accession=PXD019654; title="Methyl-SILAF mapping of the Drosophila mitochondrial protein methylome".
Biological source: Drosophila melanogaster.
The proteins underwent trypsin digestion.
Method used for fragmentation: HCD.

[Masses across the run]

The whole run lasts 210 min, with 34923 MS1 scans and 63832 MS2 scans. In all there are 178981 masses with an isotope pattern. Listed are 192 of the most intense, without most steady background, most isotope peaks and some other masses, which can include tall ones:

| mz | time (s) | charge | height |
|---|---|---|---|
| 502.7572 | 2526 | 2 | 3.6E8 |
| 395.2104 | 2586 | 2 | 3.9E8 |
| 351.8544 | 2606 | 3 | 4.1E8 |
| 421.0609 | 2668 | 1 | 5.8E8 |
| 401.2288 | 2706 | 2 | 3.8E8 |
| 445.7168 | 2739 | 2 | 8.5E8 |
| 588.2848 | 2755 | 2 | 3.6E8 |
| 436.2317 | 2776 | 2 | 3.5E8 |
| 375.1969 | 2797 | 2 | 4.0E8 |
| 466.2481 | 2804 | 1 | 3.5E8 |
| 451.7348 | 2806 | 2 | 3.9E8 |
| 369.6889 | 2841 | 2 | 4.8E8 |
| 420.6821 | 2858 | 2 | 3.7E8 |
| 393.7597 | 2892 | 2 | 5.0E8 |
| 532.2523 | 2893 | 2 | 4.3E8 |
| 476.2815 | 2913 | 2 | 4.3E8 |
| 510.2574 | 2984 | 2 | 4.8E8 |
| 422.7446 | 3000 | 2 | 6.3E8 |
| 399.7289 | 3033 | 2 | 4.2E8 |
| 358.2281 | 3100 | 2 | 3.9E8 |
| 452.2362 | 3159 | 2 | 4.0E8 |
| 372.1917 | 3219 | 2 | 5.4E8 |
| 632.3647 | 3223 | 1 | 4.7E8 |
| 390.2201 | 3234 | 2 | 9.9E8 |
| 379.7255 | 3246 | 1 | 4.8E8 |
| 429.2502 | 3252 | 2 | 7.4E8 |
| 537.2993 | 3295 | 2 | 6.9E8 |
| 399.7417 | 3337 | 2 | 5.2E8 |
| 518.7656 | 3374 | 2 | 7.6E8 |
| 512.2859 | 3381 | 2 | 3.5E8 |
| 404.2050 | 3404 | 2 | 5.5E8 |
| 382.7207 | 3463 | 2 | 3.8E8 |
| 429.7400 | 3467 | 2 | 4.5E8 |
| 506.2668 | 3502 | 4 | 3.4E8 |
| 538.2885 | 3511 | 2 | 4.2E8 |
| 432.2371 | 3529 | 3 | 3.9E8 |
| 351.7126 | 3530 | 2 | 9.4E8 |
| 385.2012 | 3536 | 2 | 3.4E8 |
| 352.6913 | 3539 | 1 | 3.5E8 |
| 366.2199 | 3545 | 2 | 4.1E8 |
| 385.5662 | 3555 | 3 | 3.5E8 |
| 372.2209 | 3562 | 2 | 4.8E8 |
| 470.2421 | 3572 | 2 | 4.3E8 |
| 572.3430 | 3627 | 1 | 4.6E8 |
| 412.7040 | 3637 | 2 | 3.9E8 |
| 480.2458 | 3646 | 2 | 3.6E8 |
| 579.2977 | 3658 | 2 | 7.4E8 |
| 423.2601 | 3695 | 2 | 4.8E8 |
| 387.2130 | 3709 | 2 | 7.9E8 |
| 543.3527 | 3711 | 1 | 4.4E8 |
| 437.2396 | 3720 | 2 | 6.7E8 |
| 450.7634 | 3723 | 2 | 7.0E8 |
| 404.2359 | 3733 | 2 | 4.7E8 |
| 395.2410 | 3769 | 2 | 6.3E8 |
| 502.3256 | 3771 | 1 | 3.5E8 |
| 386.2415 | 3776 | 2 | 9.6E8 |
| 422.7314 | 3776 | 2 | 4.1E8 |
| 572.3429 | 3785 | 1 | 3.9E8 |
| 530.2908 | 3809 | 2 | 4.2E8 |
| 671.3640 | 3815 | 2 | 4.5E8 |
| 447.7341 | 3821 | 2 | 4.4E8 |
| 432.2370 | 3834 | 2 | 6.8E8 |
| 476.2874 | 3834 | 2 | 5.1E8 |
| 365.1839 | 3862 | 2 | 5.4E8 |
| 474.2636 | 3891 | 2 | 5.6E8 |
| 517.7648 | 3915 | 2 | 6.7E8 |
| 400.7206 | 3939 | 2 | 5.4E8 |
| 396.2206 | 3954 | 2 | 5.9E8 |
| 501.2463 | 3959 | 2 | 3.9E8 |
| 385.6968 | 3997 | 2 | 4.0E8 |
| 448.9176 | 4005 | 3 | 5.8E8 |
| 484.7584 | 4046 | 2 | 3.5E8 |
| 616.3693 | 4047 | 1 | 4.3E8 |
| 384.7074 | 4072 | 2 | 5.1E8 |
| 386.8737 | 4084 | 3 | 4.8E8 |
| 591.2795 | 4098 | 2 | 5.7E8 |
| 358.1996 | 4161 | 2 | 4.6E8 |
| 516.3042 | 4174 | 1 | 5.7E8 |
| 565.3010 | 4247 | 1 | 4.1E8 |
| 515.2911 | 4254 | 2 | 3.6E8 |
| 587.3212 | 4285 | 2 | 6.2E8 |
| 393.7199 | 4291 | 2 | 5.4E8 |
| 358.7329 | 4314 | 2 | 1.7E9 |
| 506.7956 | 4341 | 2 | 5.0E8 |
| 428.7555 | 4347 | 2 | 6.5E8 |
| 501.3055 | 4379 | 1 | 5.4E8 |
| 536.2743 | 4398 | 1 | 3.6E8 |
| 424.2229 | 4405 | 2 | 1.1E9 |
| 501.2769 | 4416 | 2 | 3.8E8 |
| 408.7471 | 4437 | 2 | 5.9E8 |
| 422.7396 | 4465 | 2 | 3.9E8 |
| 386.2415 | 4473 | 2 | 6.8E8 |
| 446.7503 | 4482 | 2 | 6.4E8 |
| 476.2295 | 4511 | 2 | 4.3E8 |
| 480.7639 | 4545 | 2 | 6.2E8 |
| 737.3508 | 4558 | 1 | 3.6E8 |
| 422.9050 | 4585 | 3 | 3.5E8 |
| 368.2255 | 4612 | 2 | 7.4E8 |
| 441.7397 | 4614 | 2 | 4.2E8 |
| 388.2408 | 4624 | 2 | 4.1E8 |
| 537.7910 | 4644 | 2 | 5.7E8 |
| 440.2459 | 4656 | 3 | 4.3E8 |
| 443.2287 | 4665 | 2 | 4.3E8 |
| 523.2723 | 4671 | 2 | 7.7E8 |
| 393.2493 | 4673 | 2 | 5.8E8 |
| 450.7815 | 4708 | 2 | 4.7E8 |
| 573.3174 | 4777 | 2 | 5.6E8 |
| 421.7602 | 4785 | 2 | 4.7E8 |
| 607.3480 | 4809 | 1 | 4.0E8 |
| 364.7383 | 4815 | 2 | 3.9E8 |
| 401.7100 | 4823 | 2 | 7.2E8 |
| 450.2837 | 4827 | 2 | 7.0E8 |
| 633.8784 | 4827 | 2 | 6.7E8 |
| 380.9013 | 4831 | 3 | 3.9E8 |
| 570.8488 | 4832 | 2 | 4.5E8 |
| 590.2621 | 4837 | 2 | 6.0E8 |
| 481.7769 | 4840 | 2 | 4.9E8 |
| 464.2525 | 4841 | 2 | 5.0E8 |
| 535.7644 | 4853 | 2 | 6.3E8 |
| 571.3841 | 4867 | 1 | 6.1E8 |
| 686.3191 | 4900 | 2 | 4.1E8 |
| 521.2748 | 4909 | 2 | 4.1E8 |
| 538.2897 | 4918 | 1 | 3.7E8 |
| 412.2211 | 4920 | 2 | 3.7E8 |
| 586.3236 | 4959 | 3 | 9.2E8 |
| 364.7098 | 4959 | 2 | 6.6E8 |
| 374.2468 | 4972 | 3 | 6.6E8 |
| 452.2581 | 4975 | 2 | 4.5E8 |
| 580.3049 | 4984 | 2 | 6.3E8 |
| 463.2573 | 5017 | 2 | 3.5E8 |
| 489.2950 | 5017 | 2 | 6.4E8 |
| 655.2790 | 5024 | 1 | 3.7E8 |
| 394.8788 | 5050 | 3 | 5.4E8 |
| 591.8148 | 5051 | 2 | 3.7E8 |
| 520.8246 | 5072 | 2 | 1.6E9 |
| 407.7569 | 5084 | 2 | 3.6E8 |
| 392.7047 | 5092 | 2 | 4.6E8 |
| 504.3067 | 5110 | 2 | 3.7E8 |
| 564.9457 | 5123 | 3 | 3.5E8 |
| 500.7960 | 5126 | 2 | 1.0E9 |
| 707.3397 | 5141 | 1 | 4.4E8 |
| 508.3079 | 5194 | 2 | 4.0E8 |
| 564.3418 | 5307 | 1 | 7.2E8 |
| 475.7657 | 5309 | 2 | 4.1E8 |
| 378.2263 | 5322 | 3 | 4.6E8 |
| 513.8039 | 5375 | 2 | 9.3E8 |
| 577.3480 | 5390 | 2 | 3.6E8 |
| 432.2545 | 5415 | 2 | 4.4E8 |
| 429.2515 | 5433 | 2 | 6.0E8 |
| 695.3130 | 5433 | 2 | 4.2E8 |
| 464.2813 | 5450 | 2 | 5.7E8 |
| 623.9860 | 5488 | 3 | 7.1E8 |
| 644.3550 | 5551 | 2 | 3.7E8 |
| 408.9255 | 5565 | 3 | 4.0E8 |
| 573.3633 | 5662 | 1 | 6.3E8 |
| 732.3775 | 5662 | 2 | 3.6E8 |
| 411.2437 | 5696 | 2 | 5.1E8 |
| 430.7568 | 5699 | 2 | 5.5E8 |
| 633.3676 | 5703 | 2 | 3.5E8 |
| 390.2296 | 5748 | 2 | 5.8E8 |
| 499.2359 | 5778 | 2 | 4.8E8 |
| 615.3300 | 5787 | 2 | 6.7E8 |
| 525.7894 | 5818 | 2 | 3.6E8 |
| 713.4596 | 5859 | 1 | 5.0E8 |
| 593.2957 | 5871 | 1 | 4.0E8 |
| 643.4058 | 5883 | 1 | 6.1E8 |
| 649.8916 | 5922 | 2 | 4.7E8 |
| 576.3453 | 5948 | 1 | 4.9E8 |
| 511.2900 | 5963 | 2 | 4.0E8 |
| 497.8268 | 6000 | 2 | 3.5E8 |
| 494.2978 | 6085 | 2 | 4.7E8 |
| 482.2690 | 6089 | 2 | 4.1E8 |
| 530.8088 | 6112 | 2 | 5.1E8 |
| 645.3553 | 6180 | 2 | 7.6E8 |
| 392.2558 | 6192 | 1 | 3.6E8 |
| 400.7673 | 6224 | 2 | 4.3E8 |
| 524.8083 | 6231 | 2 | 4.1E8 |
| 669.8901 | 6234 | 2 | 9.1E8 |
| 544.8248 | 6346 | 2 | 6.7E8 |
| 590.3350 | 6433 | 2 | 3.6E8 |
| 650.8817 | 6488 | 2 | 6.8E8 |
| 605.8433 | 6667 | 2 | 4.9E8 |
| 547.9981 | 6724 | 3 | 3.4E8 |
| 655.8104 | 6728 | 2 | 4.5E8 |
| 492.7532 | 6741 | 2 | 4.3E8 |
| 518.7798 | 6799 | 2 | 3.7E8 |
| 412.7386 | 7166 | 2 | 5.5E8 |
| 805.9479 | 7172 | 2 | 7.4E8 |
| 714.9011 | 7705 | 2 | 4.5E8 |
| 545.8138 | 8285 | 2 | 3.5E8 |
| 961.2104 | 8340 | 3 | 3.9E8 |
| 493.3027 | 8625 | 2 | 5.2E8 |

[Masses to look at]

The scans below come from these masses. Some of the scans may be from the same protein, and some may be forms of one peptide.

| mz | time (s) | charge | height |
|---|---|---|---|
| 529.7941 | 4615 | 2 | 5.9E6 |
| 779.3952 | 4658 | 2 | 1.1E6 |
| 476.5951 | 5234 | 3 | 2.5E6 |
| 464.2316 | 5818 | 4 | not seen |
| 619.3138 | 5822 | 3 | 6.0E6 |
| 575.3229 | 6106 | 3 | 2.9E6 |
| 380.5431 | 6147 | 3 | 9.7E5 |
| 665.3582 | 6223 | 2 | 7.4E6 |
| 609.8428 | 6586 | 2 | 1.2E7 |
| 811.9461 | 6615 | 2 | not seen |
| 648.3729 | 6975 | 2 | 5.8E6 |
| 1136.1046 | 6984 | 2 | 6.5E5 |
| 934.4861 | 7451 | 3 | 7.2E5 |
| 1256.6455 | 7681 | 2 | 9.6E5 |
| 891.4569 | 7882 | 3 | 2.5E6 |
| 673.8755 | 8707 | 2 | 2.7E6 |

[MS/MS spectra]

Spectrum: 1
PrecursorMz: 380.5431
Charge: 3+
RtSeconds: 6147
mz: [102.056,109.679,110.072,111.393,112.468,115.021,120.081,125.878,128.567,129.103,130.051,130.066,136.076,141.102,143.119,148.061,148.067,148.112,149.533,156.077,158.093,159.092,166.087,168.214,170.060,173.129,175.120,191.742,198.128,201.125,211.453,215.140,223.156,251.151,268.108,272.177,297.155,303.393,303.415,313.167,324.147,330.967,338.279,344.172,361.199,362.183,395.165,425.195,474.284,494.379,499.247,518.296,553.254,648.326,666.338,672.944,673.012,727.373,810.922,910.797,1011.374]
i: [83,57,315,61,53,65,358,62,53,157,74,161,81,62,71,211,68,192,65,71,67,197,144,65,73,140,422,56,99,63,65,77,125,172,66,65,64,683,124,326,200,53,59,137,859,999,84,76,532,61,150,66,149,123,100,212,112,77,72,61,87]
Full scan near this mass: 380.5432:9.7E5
Candidates, best first:
1. WHTAGLLWR 99%
Assigned peaks:
y2: 361.199
y3: 474.284
y1: 175.120
immonium H: 110.072
b2: 324.147
immonium W: 159.092
b5: 553.254
y2-NH3: 344.172
b6-H2O: 648.326
b6: 666.338
b3: 425.195
y1-NH3: 158.093

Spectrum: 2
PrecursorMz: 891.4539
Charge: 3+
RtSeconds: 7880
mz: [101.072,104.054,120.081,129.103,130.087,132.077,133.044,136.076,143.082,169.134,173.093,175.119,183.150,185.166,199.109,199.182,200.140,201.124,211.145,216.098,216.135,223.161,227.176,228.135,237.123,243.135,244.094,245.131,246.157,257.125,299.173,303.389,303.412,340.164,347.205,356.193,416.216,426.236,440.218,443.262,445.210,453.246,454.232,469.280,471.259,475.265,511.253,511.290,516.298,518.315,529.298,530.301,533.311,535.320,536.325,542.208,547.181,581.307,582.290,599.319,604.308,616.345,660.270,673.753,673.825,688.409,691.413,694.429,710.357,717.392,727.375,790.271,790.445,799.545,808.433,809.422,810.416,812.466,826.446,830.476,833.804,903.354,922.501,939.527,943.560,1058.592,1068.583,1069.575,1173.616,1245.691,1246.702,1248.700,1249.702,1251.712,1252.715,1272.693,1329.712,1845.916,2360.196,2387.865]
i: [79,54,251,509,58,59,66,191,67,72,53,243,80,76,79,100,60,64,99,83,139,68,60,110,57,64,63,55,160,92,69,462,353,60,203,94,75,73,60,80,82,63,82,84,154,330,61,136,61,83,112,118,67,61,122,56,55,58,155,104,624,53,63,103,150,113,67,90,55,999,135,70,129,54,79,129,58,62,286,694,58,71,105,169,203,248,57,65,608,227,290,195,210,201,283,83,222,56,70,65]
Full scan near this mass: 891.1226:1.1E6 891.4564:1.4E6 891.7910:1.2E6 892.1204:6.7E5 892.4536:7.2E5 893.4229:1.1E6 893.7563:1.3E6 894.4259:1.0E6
Candidates, best first:
1. AATNLGAQVIENC[+57.0215]GVDDLLLEQTAR at M+1 98%
Assigned peaks:
y6: 717.392
y7: 830.476
y5: 604.308
y10: 1173.616
y4: 475.265
b9: 826.446
y9: 1058.592
y1: 175.119
y12: 1329.712
y3: 347.205
y8: 943.560
b10: 939.527
y2: 246.157
b7-NH3: 582.290
b5: 471.259
a3: 216.135
b8: 727.375
b9-NH3: 809.422
internal NL: 228.135
b10-NH3: 922.501
b7: 599.319
internal LL-CO: 199.182
internal NLGA: 356.193
internal GAQ: 257.125
internal TN: 216.098
y11: 1272.693
b5-NH3: 454.232
a5: 443.262
b9-H2O: 808.433
immonium Q: 101.072
internal AQV: 299.173
b2: 143.082
immonium C(cam): 133.044
internal IE: 243.135
b5-H2O: 453.246
internal EN: 244.094
y7-H2O: 812.466
b6-NH3: 511.253
b4-H2O: 340.164
internal LL: 227.176
internal NL-CO: 200.140
b7-H2O: 581.307
b11: 1068.583
y16: 1845.916
b8-NH3: 710.357
internal AT: 173.093

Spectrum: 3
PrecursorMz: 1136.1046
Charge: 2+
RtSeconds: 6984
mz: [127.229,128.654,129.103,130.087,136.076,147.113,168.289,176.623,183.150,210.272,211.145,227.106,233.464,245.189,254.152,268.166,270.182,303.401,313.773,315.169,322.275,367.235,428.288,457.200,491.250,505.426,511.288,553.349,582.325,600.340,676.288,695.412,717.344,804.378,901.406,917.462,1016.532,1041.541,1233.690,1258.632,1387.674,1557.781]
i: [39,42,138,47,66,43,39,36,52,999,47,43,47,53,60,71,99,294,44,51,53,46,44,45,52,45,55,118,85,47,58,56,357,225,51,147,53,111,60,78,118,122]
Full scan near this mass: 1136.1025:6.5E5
Candidates, best first:
1. LATVGSALGIENQVLSPEDTQK at M+1 90%
Assigned peaks:
y6: 717.344
y7: 804.378
y8: 917.462
y1-H2O: 129.103
y14: 1557.781
y12: 1387.674
b7-H2O: 582.325
y11: 1258.632
b3-H2O: 268.166
b8-H2O: 695.412
b6-H2O: 511.288
y9: 1016.532
y4: 491.250
internal VGSA: 315.169
y1-NH3: 130.087
b7: 600.340
b4-H2O: 367.235
y1: 147.113

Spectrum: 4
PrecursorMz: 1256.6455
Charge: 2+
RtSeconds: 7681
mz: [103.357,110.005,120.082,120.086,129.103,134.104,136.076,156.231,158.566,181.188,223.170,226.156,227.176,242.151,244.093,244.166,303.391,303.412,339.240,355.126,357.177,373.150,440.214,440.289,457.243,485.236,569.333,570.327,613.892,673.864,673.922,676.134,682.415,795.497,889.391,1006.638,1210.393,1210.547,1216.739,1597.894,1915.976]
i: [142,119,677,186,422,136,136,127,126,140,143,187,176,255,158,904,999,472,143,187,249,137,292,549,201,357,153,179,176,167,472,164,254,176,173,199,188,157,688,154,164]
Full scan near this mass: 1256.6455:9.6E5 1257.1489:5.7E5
Candidates, best first:
1. IQGDAIC[+57.0215]MGGYEPNPILLEPVPK at M+1 90%
Assigned peaks:
y2: 244.166
y11: 1216.739
y4: 440.289
y1-H2O: 129.103
b5: 485.236
b2: 242.151
y6: 682.415
internal GDAI: 357.177
a5: 457.243
y2-H2O: 226.156
y7: 795.497
b8: 889.391
internal GDA: 244.093
y5: 569.333
immonium Y: 136.076

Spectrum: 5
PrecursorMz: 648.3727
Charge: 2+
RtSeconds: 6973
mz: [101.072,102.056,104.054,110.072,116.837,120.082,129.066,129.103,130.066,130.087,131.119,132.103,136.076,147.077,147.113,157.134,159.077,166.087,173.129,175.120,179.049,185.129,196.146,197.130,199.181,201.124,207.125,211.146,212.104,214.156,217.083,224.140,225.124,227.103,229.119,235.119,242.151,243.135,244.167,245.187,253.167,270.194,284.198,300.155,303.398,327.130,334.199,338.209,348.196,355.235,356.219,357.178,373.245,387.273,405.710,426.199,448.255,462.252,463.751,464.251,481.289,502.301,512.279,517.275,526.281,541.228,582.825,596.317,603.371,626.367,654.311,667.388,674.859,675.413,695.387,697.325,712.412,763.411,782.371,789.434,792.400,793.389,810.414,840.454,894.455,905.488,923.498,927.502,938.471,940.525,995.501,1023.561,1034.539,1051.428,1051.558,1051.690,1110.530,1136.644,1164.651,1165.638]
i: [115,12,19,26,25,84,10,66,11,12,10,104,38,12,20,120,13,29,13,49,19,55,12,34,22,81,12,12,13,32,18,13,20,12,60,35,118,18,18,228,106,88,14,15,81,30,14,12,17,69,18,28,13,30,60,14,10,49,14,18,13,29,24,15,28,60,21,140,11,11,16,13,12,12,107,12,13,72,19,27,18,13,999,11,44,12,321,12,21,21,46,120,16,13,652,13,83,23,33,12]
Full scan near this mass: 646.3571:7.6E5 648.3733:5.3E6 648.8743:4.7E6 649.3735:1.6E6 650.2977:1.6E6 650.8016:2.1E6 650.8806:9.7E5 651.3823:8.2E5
Candidates, best first:
1. LRPNDVDIQLL 99%
Assigned peaks:
b7: 810.414
b9: 1051.558
b8: 923.498
y2: 245.187
b5: 596.317
a9: 1023.561
internal IQ: 242.151
immonium Q: 101.072
b6: 695.387
b2-NH3: 253.167
y1: 132.103
b2: 270.194
internal DI-CO: 201.124
y3-H2O: 355.235
internal PNDVD: 541.228
internal DI: 229.119
b7 2+: 405.710
b8 2+: 462.252
b10: 1164.651
internal IQ-CO: 214.156
internal PND: 327.130
b9 2+: 526.281
internal DIQ: 357.178
a10: 1136.644
b10 2+: 582.825
b7-H2O: 792.400
y3-NH3: 356.219
b6 2+: 348.196
internal PNDVDI: 654.311
b9-NH3: 1034.539
b9-H2O 2+: 517.275
internal PNDV: 426.199
internal PN: 212.104
y3: 373.245
b4: 481.289
a6: 667.388
b7-NH3: 793.389
b8-H2O: 905.488

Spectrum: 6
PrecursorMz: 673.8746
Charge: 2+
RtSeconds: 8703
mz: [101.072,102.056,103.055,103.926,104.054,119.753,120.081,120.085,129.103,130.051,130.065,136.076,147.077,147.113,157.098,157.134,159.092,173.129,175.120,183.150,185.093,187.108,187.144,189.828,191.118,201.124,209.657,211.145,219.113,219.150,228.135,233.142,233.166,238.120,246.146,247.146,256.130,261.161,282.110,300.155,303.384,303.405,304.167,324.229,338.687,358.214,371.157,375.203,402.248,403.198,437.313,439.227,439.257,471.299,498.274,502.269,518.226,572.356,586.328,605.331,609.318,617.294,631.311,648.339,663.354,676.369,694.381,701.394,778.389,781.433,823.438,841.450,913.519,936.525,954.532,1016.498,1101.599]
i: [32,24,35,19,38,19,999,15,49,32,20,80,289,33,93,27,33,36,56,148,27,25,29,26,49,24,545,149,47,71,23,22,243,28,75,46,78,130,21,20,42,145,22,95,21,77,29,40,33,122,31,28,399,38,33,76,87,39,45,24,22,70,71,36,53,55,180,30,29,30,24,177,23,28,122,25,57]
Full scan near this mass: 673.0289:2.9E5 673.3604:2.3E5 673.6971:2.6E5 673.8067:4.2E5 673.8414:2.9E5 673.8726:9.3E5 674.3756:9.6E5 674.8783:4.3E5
Candidates, best first:
1. LFPLLDPSAFVGA 99%
Assigned peaks:
immonium F: 120.081
internal PLLD: 439.257
y2: 147.077
a2: 233.166
b2: 261.161
internal PSAF: 403.198
b9: 954.532
internal PLL: 324.229
internal PSA: 256.130
b3: 358.214
internal PSAFV: 502.269
y3: 246.146
b10: 1101.599
y4-H2O: 375.203
b4: 471.299
y7: 648.339
internal DPSA: 371.157
internal PSA-H2O: 238.120
b9-H2O: 936.525
y3-H2O: 228.135
internal FVG: 304.167

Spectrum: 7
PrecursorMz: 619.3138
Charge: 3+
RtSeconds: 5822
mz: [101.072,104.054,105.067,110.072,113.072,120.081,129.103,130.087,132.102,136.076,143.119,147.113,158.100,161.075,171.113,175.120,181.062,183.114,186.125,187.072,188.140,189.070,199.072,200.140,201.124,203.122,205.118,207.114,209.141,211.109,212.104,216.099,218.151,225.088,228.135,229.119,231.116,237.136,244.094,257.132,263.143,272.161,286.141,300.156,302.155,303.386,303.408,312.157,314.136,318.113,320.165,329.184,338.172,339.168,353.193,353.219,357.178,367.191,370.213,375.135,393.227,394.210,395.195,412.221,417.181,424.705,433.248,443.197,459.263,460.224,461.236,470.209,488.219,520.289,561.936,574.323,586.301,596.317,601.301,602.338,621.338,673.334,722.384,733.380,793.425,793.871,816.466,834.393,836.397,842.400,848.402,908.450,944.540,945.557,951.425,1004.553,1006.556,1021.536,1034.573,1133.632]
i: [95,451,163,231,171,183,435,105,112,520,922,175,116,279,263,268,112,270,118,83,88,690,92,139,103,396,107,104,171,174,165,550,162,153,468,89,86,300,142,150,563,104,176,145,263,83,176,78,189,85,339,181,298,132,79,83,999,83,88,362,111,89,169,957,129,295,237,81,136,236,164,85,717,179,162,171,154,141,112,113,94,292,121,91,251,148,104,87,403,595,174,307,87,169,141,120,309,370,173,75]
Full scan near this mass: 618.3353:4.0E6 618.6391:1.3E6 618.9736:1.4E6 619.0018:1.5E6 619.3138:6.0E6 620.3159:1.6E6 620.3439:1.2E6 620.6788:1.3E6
Candidates, best first:
1. GLPNIRDHDYSTYFR at M+2 80%
Assigned peaks:
a2: 143.119
y13 2+: 842.400
immonium Y: 136.076
y6: 836.397
y5: 673.334
y1: 175.120
b2: 171.113
immonium H: 110.072
immonium F: 120.081
y13 3+: 561.936
y4: 586.301
y12 2+: 793.871
y7: 951.425

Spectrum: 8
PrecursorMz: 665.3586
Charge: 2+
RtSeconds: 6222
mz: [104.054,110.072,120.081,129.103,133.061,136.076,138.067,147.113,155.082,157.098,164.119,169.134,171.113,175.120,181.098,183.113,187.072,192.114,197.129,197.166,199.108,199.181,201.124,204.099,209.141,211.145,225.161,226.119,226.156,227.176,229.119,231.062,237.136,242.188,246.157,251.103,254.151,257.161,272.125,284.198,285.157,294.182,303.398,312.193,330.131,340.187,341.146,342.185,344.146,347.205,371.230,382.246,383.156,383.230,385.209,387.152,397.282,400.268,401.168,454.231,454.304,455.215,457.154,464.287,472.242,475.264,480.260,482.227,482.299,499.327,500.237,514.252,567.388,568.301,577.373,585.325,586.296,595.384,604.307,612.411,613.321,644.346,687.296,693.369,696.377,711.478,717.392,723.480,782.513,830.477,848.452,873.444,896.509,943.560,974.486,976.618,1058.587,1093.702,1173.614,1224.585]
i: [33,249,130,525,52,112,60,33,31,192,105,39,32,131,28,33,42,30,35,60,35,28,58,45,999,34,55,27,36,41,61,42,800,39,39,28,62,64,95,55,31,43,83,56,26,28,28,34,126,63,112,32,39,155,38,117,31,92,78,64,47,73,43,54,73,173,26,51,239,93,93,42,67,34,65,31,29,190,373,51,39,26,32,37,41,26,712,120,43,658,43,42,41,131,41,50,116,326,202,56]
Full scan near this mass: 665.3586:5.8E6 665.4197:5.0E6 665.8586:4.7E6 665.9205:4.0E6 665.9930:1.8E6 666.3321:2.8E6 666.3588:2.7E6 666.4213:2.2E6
Candidates, best first:
1. GVDDLLLEQTAR 99%
Assigned peaks:
y6: 717.392
y7: 830.477
a2: 129.103
y5: 604.307
y10: 1173.614
b2: 157.098
y4: 475.264
y1: 175.120
y8: 943.560
internal DDL: 344.146
b4: 387.152
y9: 1058.587
b3: 272.125
b5: 500.237
a5: 472.242
y3: 347.205
b5-H2O: 482.227
y2: 246.157
b6: 613.321
a6: 585.325
y5-H2O: 586.296
internal VDD: 330.131

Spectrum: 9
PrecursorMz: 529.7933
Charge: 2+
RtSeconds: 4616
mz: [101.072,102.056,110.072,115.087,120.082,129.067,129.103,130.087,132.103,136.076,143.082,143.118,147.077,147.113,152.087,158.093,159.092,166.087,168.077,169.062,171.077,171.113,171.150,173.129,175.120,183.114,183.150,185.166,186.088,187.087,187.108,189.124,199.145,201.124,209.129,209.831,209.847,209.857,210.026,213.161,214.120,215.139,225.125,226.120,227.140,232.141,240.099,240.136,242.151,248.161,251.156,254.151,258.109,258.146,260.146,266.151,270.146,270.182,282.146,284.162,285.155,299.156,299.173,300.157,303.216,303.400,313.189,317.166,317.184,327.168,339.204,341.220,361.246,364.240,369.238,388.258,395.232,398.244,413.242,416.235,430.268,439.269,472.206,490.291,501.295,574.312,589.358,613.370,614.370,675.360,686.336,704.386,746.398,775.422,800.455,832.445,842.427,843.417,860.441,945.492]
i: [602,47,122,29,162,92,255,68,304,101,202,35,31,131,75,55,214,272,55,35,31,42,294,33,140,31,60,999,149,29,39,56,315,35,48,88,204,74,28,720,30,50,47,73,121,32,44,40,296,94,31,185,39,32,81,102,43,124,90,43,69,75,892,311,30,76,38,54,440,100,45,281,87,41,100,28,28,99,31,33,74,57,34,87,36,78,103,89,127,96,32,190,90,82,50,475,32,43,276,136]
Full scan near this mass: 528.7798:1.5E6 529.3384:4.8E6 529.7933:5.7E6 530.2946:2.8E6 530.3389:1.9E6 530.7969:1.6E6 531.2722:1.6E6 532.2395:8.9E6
Candidates, best first:
1. VVNATGVWGR 90%
Assigned peaks:
b2: 199.145
a2: 171.150
y8: 860.441
immonium W: 159.092
y1: 175.120
y6: 675.360
y7: 746.398
y5: 574.312
y1-NH3: 158.093
y8-NH3: 843.417
b3: 313.189
y2: 232.141
y8-H2O: 842.427

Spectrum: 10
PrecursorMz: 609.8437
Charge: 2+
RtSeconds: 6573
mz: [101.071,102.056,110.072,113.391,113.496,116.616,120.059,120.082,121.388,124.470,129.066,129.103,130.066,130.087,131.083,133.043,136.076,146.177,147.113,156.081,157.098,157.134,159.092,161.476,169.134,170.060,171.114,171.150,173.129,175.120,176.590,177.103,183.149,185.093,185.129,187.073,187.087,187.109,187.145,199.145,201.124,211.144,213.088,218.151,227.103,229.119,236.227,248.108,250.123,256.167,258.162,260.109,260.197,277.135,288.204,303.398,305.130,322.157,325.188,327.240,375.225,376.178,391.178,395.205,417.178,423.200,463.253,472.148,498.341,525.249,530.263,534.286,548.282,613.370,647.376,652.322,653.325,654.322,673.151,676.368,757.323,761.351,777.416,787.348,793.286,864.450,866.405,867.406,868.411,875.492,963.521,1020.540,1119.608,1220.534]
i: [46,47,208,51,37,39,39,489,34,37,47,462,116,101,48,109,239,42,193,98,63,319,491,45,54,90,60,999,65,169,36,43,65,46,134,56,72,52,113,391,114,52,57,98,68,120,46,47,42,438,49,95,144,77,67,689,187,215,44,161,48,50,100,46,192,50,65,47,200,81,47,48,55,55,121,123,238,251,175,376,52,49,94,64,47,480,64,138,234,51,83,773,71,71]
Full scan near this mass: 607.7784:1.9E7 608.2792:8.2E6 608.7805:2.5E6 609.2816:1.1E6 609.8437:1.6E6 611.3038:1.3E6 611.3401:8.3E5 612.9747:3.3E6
Candidates, best first:
1. VVGVSTPFGDIK 99%
Assigned peaks:
a2: 171.150
y10: 1020.540
immonium F: 120.082
y8: 864.450
y1-H2O: 129.103
b3: 256.167
b2: 199.145
y6: 676.368
y1: 147.113
internal PFGD: 417.178
y2: 260.197
y1-NH3: 130.087
y7: 777.416
y9: 963.521
y11: 1119.608
y3: 375.225
internal PFGDI: 530.263

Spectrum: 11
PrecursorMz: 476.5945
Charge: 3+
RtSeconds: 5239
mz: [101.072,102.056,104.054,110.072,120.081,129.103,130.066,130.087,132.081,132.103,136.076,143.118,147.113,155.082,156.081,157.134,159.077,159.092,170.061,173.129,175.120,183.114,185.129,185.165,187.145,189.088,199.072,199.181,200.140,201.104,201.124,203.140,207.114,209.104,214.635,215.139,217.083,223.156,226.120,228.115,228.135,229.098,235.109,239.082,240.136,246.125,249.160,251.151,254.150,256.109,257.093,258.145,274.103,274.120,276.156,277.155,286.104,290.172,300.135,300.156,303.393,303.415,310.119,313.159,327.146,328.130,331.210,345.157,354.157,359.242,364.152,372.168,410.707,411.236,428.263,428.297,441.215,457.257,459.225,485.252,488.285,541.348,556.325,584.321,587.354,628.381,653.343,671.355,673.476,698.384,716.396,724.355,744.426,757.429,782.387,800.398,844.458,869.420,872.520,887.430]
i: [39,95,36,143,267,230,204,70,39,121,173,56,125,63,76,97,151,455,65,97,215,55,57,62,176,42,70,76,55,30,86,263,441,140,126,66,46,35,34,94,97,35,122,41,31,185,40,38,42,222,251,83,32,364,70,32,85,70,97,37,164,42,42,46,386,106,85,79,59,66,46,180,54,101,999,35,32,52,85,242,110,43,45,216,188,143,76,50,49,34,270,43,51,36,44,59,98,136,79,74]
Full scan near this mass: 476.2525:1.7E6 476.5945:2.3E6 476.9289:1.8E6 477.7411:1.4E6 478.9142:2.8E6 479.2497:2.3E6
Candidates, best first:
1. HAYIVSESIPGVR 99%
Assigned peaks:
y4: 428.263
b4: 485.252
b5: 584.321
y1: 175.120
b3: 372.168
immonium Y: 136.076
immonium H: 110.072
y6: 628.381
b2: 209.104
b8-H2O: 869.420
y4 2+: 214.635
y4-NH3: 411.236
y8: 844.458
immonium E: 102.056
y3: 331.210
b6-H2O: 653.343
b8: 887.430
y4 2+ M+1: 215.139
b7: 800.398
b3-H2O: 354.157
a4: 457.257
b6: 671.355
a5: 556.325
b7-H2O: 782.387
y5: 541.348
internal PGV: 254.150
y7: 757.429
Likely also present: SFEVELAR [z=2] - b2 235.109, y3 359.242, b3 364.152, y4 488.285, y5 587.354, y6 716.396

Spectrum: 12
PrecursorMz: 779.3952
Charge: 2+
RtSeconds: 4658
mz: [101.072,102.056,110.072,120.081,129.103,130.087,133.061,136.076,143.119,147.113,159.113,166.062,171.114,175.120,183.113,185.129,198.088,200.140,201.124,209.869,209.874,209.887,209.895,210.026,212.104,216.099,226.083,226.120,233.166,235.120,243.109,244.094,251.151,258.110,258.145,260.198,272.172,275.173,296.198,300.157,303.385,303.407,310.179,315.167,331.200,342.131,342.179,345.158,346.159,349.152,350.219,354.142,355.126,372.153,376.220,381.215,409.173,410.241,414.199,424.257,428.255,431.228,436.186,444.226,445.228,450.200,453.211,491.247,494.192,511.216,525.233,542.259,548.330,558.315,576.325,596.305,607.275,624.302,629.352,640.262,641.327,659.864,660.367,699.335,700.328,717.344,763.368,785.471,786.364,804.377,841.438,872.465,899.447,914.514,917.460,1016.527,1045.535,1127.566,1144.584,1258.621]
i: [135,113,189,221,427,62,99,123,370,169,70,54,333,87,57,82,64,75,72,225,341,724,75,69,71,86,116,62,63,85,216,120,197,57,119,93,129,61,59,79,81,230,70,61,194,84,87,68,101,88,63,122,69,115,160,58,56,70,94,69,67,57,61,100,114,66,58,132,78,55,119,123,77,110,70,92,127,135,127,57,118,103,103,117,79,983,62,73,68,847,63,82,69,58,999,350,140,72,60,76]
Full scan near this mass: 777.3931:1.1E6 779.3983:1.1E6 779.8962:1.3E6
Candidates, best first:
1. GIENQVLSPEDTQK 99%
Assigned peaks:
y8: 917.460
y6: 717.344
y7: 804.377
y1-H2O: 129.103
a2: 143.119
y9: 1016.527
b2: 171.114
internal NQ: 243.109
y1: 147.113
y3: 376.220
b6-NH3: 624.302
immonium Q: 101.072
y4: 491.247
b5: 542.259
internal ENQ-H2O: 354.142
internal EN: 244.094
y2-NH3: 258.145
b5-NH3: 525.233
b6: 641.327
y6-H2O: 699.335
internal EN-H2O: 226.083
internal ENQ: 372.153
immonium E: 102.056
b4: 414.199
internal NQV: 342.179
internal EN-CO: 216.099
internal PED: 342.131
b3: 300.157
y11: 1258.621
y10-NH3: 1127.566
internal LS: 201.124
y8-H2O: 899.447
y7-H2O: 786.364
internal QVLS: 428.255
b8: 841.438
y1-NH3: 130.087
y2: 275.173
y10: 1144.584
internal LS-H2O: 183.113

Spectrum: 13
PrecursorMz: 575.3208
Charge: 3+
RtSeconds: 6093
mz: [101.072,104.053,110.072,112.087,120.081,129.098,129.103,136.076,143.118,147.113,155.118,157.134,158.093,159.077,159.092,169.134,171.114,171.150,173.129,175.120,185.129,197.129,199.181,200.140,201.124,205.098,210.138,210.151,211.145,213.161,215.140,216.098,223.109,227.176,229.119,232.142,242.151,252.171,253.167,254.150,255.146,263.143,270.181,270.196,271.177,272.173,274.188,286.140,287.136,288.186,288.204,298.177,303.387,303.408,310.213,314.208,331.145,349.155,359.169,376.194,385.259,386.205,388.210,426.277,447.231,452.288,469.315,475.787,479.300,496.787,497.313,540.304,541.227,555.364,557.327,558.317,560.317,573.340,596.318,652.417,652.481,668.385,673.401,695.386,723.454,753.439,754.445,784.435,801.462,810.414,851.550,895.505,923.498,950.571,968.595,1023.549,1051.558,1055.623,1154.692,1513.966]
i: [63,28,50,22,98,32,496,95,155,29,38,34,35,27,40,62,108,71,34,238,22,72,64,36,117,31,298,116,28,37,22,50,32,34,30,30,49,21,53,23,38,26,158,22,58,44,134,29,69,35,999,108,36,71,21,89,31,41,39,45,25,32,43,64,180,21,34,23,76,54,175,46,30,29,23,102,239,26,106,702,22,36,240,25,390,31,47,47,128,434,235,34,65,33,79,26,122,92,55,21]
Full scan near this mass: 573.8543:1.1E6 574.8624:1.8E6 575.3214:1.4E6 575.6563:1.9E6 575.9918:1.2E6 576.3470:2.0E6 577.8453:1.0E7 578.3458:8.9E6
Against scan 5, the neutral mass is about 428.21 Da heavier. Recurring here: that scan's b2, b5, b6, b7, b8 and b9. Shifted by that mass: scan 5's y1 to 560.317 (y5 here), y2 to 673.401 (y6 here), y3 to 801.462 (y7 here).
Candidates, best first:
1. LRPNDVDIQLLANSR 99%
Assigned peaks:
b7: 810.414
y6: 673.401
y5: 560.317
y1: 175.120
y4: 447.231
y7: 801.462
b9: 1051.558
b5: 596.318
b8: 923.498
immonium Q: 101.072
b2-NH3: 253.167
y7-NH3: 784.435
y3: 376.194
y3-NH3: 359.169
y1-NH3: 158.093
a8: 895.505
internal LANS: 386.205
b4-H2O 2+: 232.142
internal PNDVD: 541.227
b6: 695.386
b2: 270.196
immonium R-NH3: 112.087

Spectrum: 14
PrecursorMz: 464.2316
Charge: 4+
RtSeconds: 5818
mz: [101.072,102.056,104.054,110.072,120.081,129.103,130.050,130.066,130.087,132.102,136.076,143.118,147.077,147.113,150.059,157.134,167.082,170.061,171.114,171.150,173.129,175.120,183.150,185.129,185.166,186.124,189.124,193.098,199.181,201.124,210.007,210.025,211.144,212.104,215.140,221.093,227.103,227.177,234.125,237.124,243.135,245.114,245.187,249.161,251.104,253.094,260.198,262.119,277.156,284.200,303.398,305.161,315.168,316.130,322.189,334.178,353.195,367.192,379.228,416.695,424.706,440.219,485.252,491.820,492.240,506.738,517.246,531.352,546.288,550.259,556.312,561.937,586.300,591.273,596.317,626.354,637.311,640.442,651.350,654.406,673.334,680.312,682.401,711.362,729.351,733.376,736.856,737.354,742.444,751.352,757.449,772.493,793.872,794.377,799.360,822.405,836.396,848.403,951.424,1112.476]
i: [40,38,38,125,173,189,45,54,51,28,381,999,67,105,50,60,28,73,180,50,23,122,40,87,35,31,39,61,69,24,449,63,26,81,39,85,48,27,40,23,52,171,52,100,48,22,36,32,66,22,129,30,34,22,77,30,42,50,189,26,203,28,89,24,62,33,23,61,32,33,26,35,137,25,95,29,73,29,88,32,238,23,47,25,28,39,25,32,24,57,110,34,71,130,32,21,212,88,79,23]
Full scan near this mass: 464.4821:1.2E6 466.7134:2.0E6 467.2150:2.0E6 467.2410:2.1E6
Candidates, best first:
1. GLPNIRDHDYSTYFR 99%
Assigned peaks:
a2: 143.118
immonium Y: 136.076
y5: 673.334
y6: 836.396
b2: 171.114
immonium F: 120.081
y4: 586.300
y12 2+ M+1: 794.377
immonium H: 110.072
y1: 175.120
internal PNIRD: 596.317
y3: 485.252
y7: 951.424
y2: 322.189
y12 2+: 793.872
internal PNIRDH: 733.376
y13 3+: 561.937
y11 2+ M+1: 737.354
y2-NH3: 305.161
y11 2+: 736.856
y10 2+: 680.312

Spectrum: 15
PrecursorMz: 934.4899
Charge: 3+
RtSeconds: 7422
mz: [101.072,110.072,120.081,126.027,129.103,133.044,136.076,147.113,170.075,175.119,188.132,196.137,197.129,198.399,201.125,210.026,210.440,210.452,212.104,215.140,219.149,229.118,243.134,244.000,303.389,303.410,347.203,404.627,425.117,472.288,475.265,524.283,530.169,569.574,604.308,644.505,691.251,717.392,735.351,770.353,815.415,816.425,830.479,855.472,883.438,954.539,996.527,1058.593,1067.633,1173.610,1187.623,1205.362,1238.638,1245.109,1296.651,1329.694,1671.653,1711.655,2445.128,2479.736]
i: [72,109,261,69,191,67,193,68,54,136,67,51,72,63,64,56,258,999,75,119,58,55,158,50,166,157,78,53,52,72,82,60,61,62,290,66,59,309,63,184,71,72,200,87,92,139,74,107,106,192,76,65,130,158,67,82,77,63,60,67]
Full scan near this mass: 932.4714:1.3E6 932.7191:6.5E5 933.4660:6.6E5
Candidates, best first:
1. KAATNLGAQVIENC[+57.0215]GVDDLLLEQTAR at M+2 98%
Assigned peaks:
y6: 717.392
y5: 604.308
y7: 830.479
y10: 1173.610
b10: 954.539
y1: 175.119
y9: 1058.593
b11: 1067.633
b9: 855.472
y4: 475.265
y12: 1329.694
y3: 347.203
y8 2+: 472.288
immonium Q: 101.072
immonium C(cam): 133.044

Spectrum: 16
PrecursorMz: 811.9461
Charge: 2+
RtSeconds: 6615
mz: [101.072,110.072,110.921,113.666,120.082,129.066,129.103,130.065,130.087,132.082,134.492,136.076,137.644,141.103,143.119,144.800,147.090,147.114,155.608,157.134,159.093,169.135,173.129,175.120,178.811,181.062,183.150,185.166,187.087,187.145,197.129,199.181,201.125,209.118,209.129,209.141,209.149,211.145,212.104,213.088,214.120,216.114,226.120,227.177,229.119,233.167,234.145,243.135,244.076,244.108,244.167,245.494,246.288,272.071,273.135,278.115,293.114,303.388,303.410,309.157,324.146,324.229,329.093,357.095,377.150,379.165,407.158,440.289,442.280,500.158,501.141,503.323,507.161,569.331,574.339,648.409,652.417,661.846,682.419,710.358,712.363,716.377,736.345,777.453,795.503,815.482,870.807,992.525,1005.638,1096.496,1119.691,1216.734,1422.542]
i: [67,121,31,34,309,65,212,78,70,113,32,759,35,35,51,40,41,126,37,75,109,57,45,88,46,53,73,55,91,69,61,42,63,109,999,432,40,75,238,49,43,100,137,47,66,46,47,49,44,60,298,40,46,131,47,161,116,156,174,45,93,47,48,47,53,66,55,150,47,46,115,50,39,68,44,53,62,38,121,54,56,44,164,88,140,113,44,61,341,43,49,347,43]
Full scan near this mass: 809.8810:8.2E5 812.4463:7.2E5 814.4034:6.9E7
Candidates, best first:
1. GGYEPNPILLEPVPK 99%
Assigned peaks:
immonium Y: 136.076
y11: 1216.734
y9: 1005.638
y2: 244.167
y1-H2O: 129.103
b3: 278.115
y4: 440.289
y7: 795.503
y1: 147.114
y6: 682.419
y1-NH3: 130.087
y5: 569.331
a4: 379.165
b4: 407.158
internal PNPILL: 648.409
y9 2+: 503.323
y10: 1119.691
internal PIL: 324.229
internal PNP: 309.157

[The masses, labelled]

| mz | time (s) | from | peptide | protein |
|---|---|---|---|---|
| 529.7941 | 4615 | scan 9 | VVNATGVWGR | FI21471p1 (T2FFP0) |
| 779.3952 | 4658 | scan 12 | GIENQVLSPEDTQK | FI21471p1 (T2FFP0) |
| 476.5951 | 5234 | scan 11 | HAYIVSESIPGVR | FI21471p1 (T2FFP0) |
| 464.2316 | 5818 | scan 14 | GLPNIRDHDYSTYFR | FI21471p1 (T2FFP0) |
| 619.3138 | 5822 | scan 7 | GLPNIRDHDYSTYFR at M+2 (uncertain) | FI21471p1 (T2FFP0), if the peptide is right |
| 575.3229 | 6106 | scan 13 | LRPNDVDIQLLANSR | FI21471p1 (T2FFP0) |
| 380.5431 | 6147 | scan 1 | WHTAGLLWR | FI21471p1 (T2FFP0) |
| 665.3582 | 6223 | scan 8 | GVDDLLLEQTAR | FI21471p1 (T2FFP0) |
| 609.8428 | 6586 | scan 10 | VVGVSTPFGDIK | FI21471p1 (T2FFP0) |
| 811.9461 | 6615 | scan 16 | GGYEPNPILLEPVPK | FI21471p1 (T2FFP0) |
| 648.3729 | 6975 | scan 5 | LRPNDVDIQLL | FI21471p1 (T2FFP0) |
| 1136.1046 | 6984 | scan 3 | LATVGSALGIENQVLSPEDTQK at M+1 | FI21471p1 (T2FFP0) |
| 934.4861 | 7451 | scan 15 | KAATNLGAQVIENC[+57.0215]GVDDLLLEQTAR at M+2 | FI21471p1 (T2FFP0) |
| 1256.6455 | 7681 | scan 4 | IQGDAIC[+57.0215]MGGYEPNPILLEPVPK at M+1 | FI21471p1 (T2FFP0) |
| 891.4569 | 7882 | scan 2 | AATNLGAQVIENC[+57.0215]GVDDLLLEQTAR at M+1 | FI21471p1 (T2FFP0) |
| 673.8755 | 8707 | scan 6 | LFPLLDPSAFVGA | FI21471p1 (T2FFP0) |

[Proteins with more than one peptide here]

- Scans 1, 2, 3, 4, 5, 6, 8, 9, 10, 11, 12, 13, 14, 15 and 16: 15 peptides of FI21471p1 (CG6385-RA, T2FFP0). These scans cover residues 89-112, 149-183, 203-228, 232-243, 247-256 and 273-323 of its 907 residues. Scan 7 may belong here too.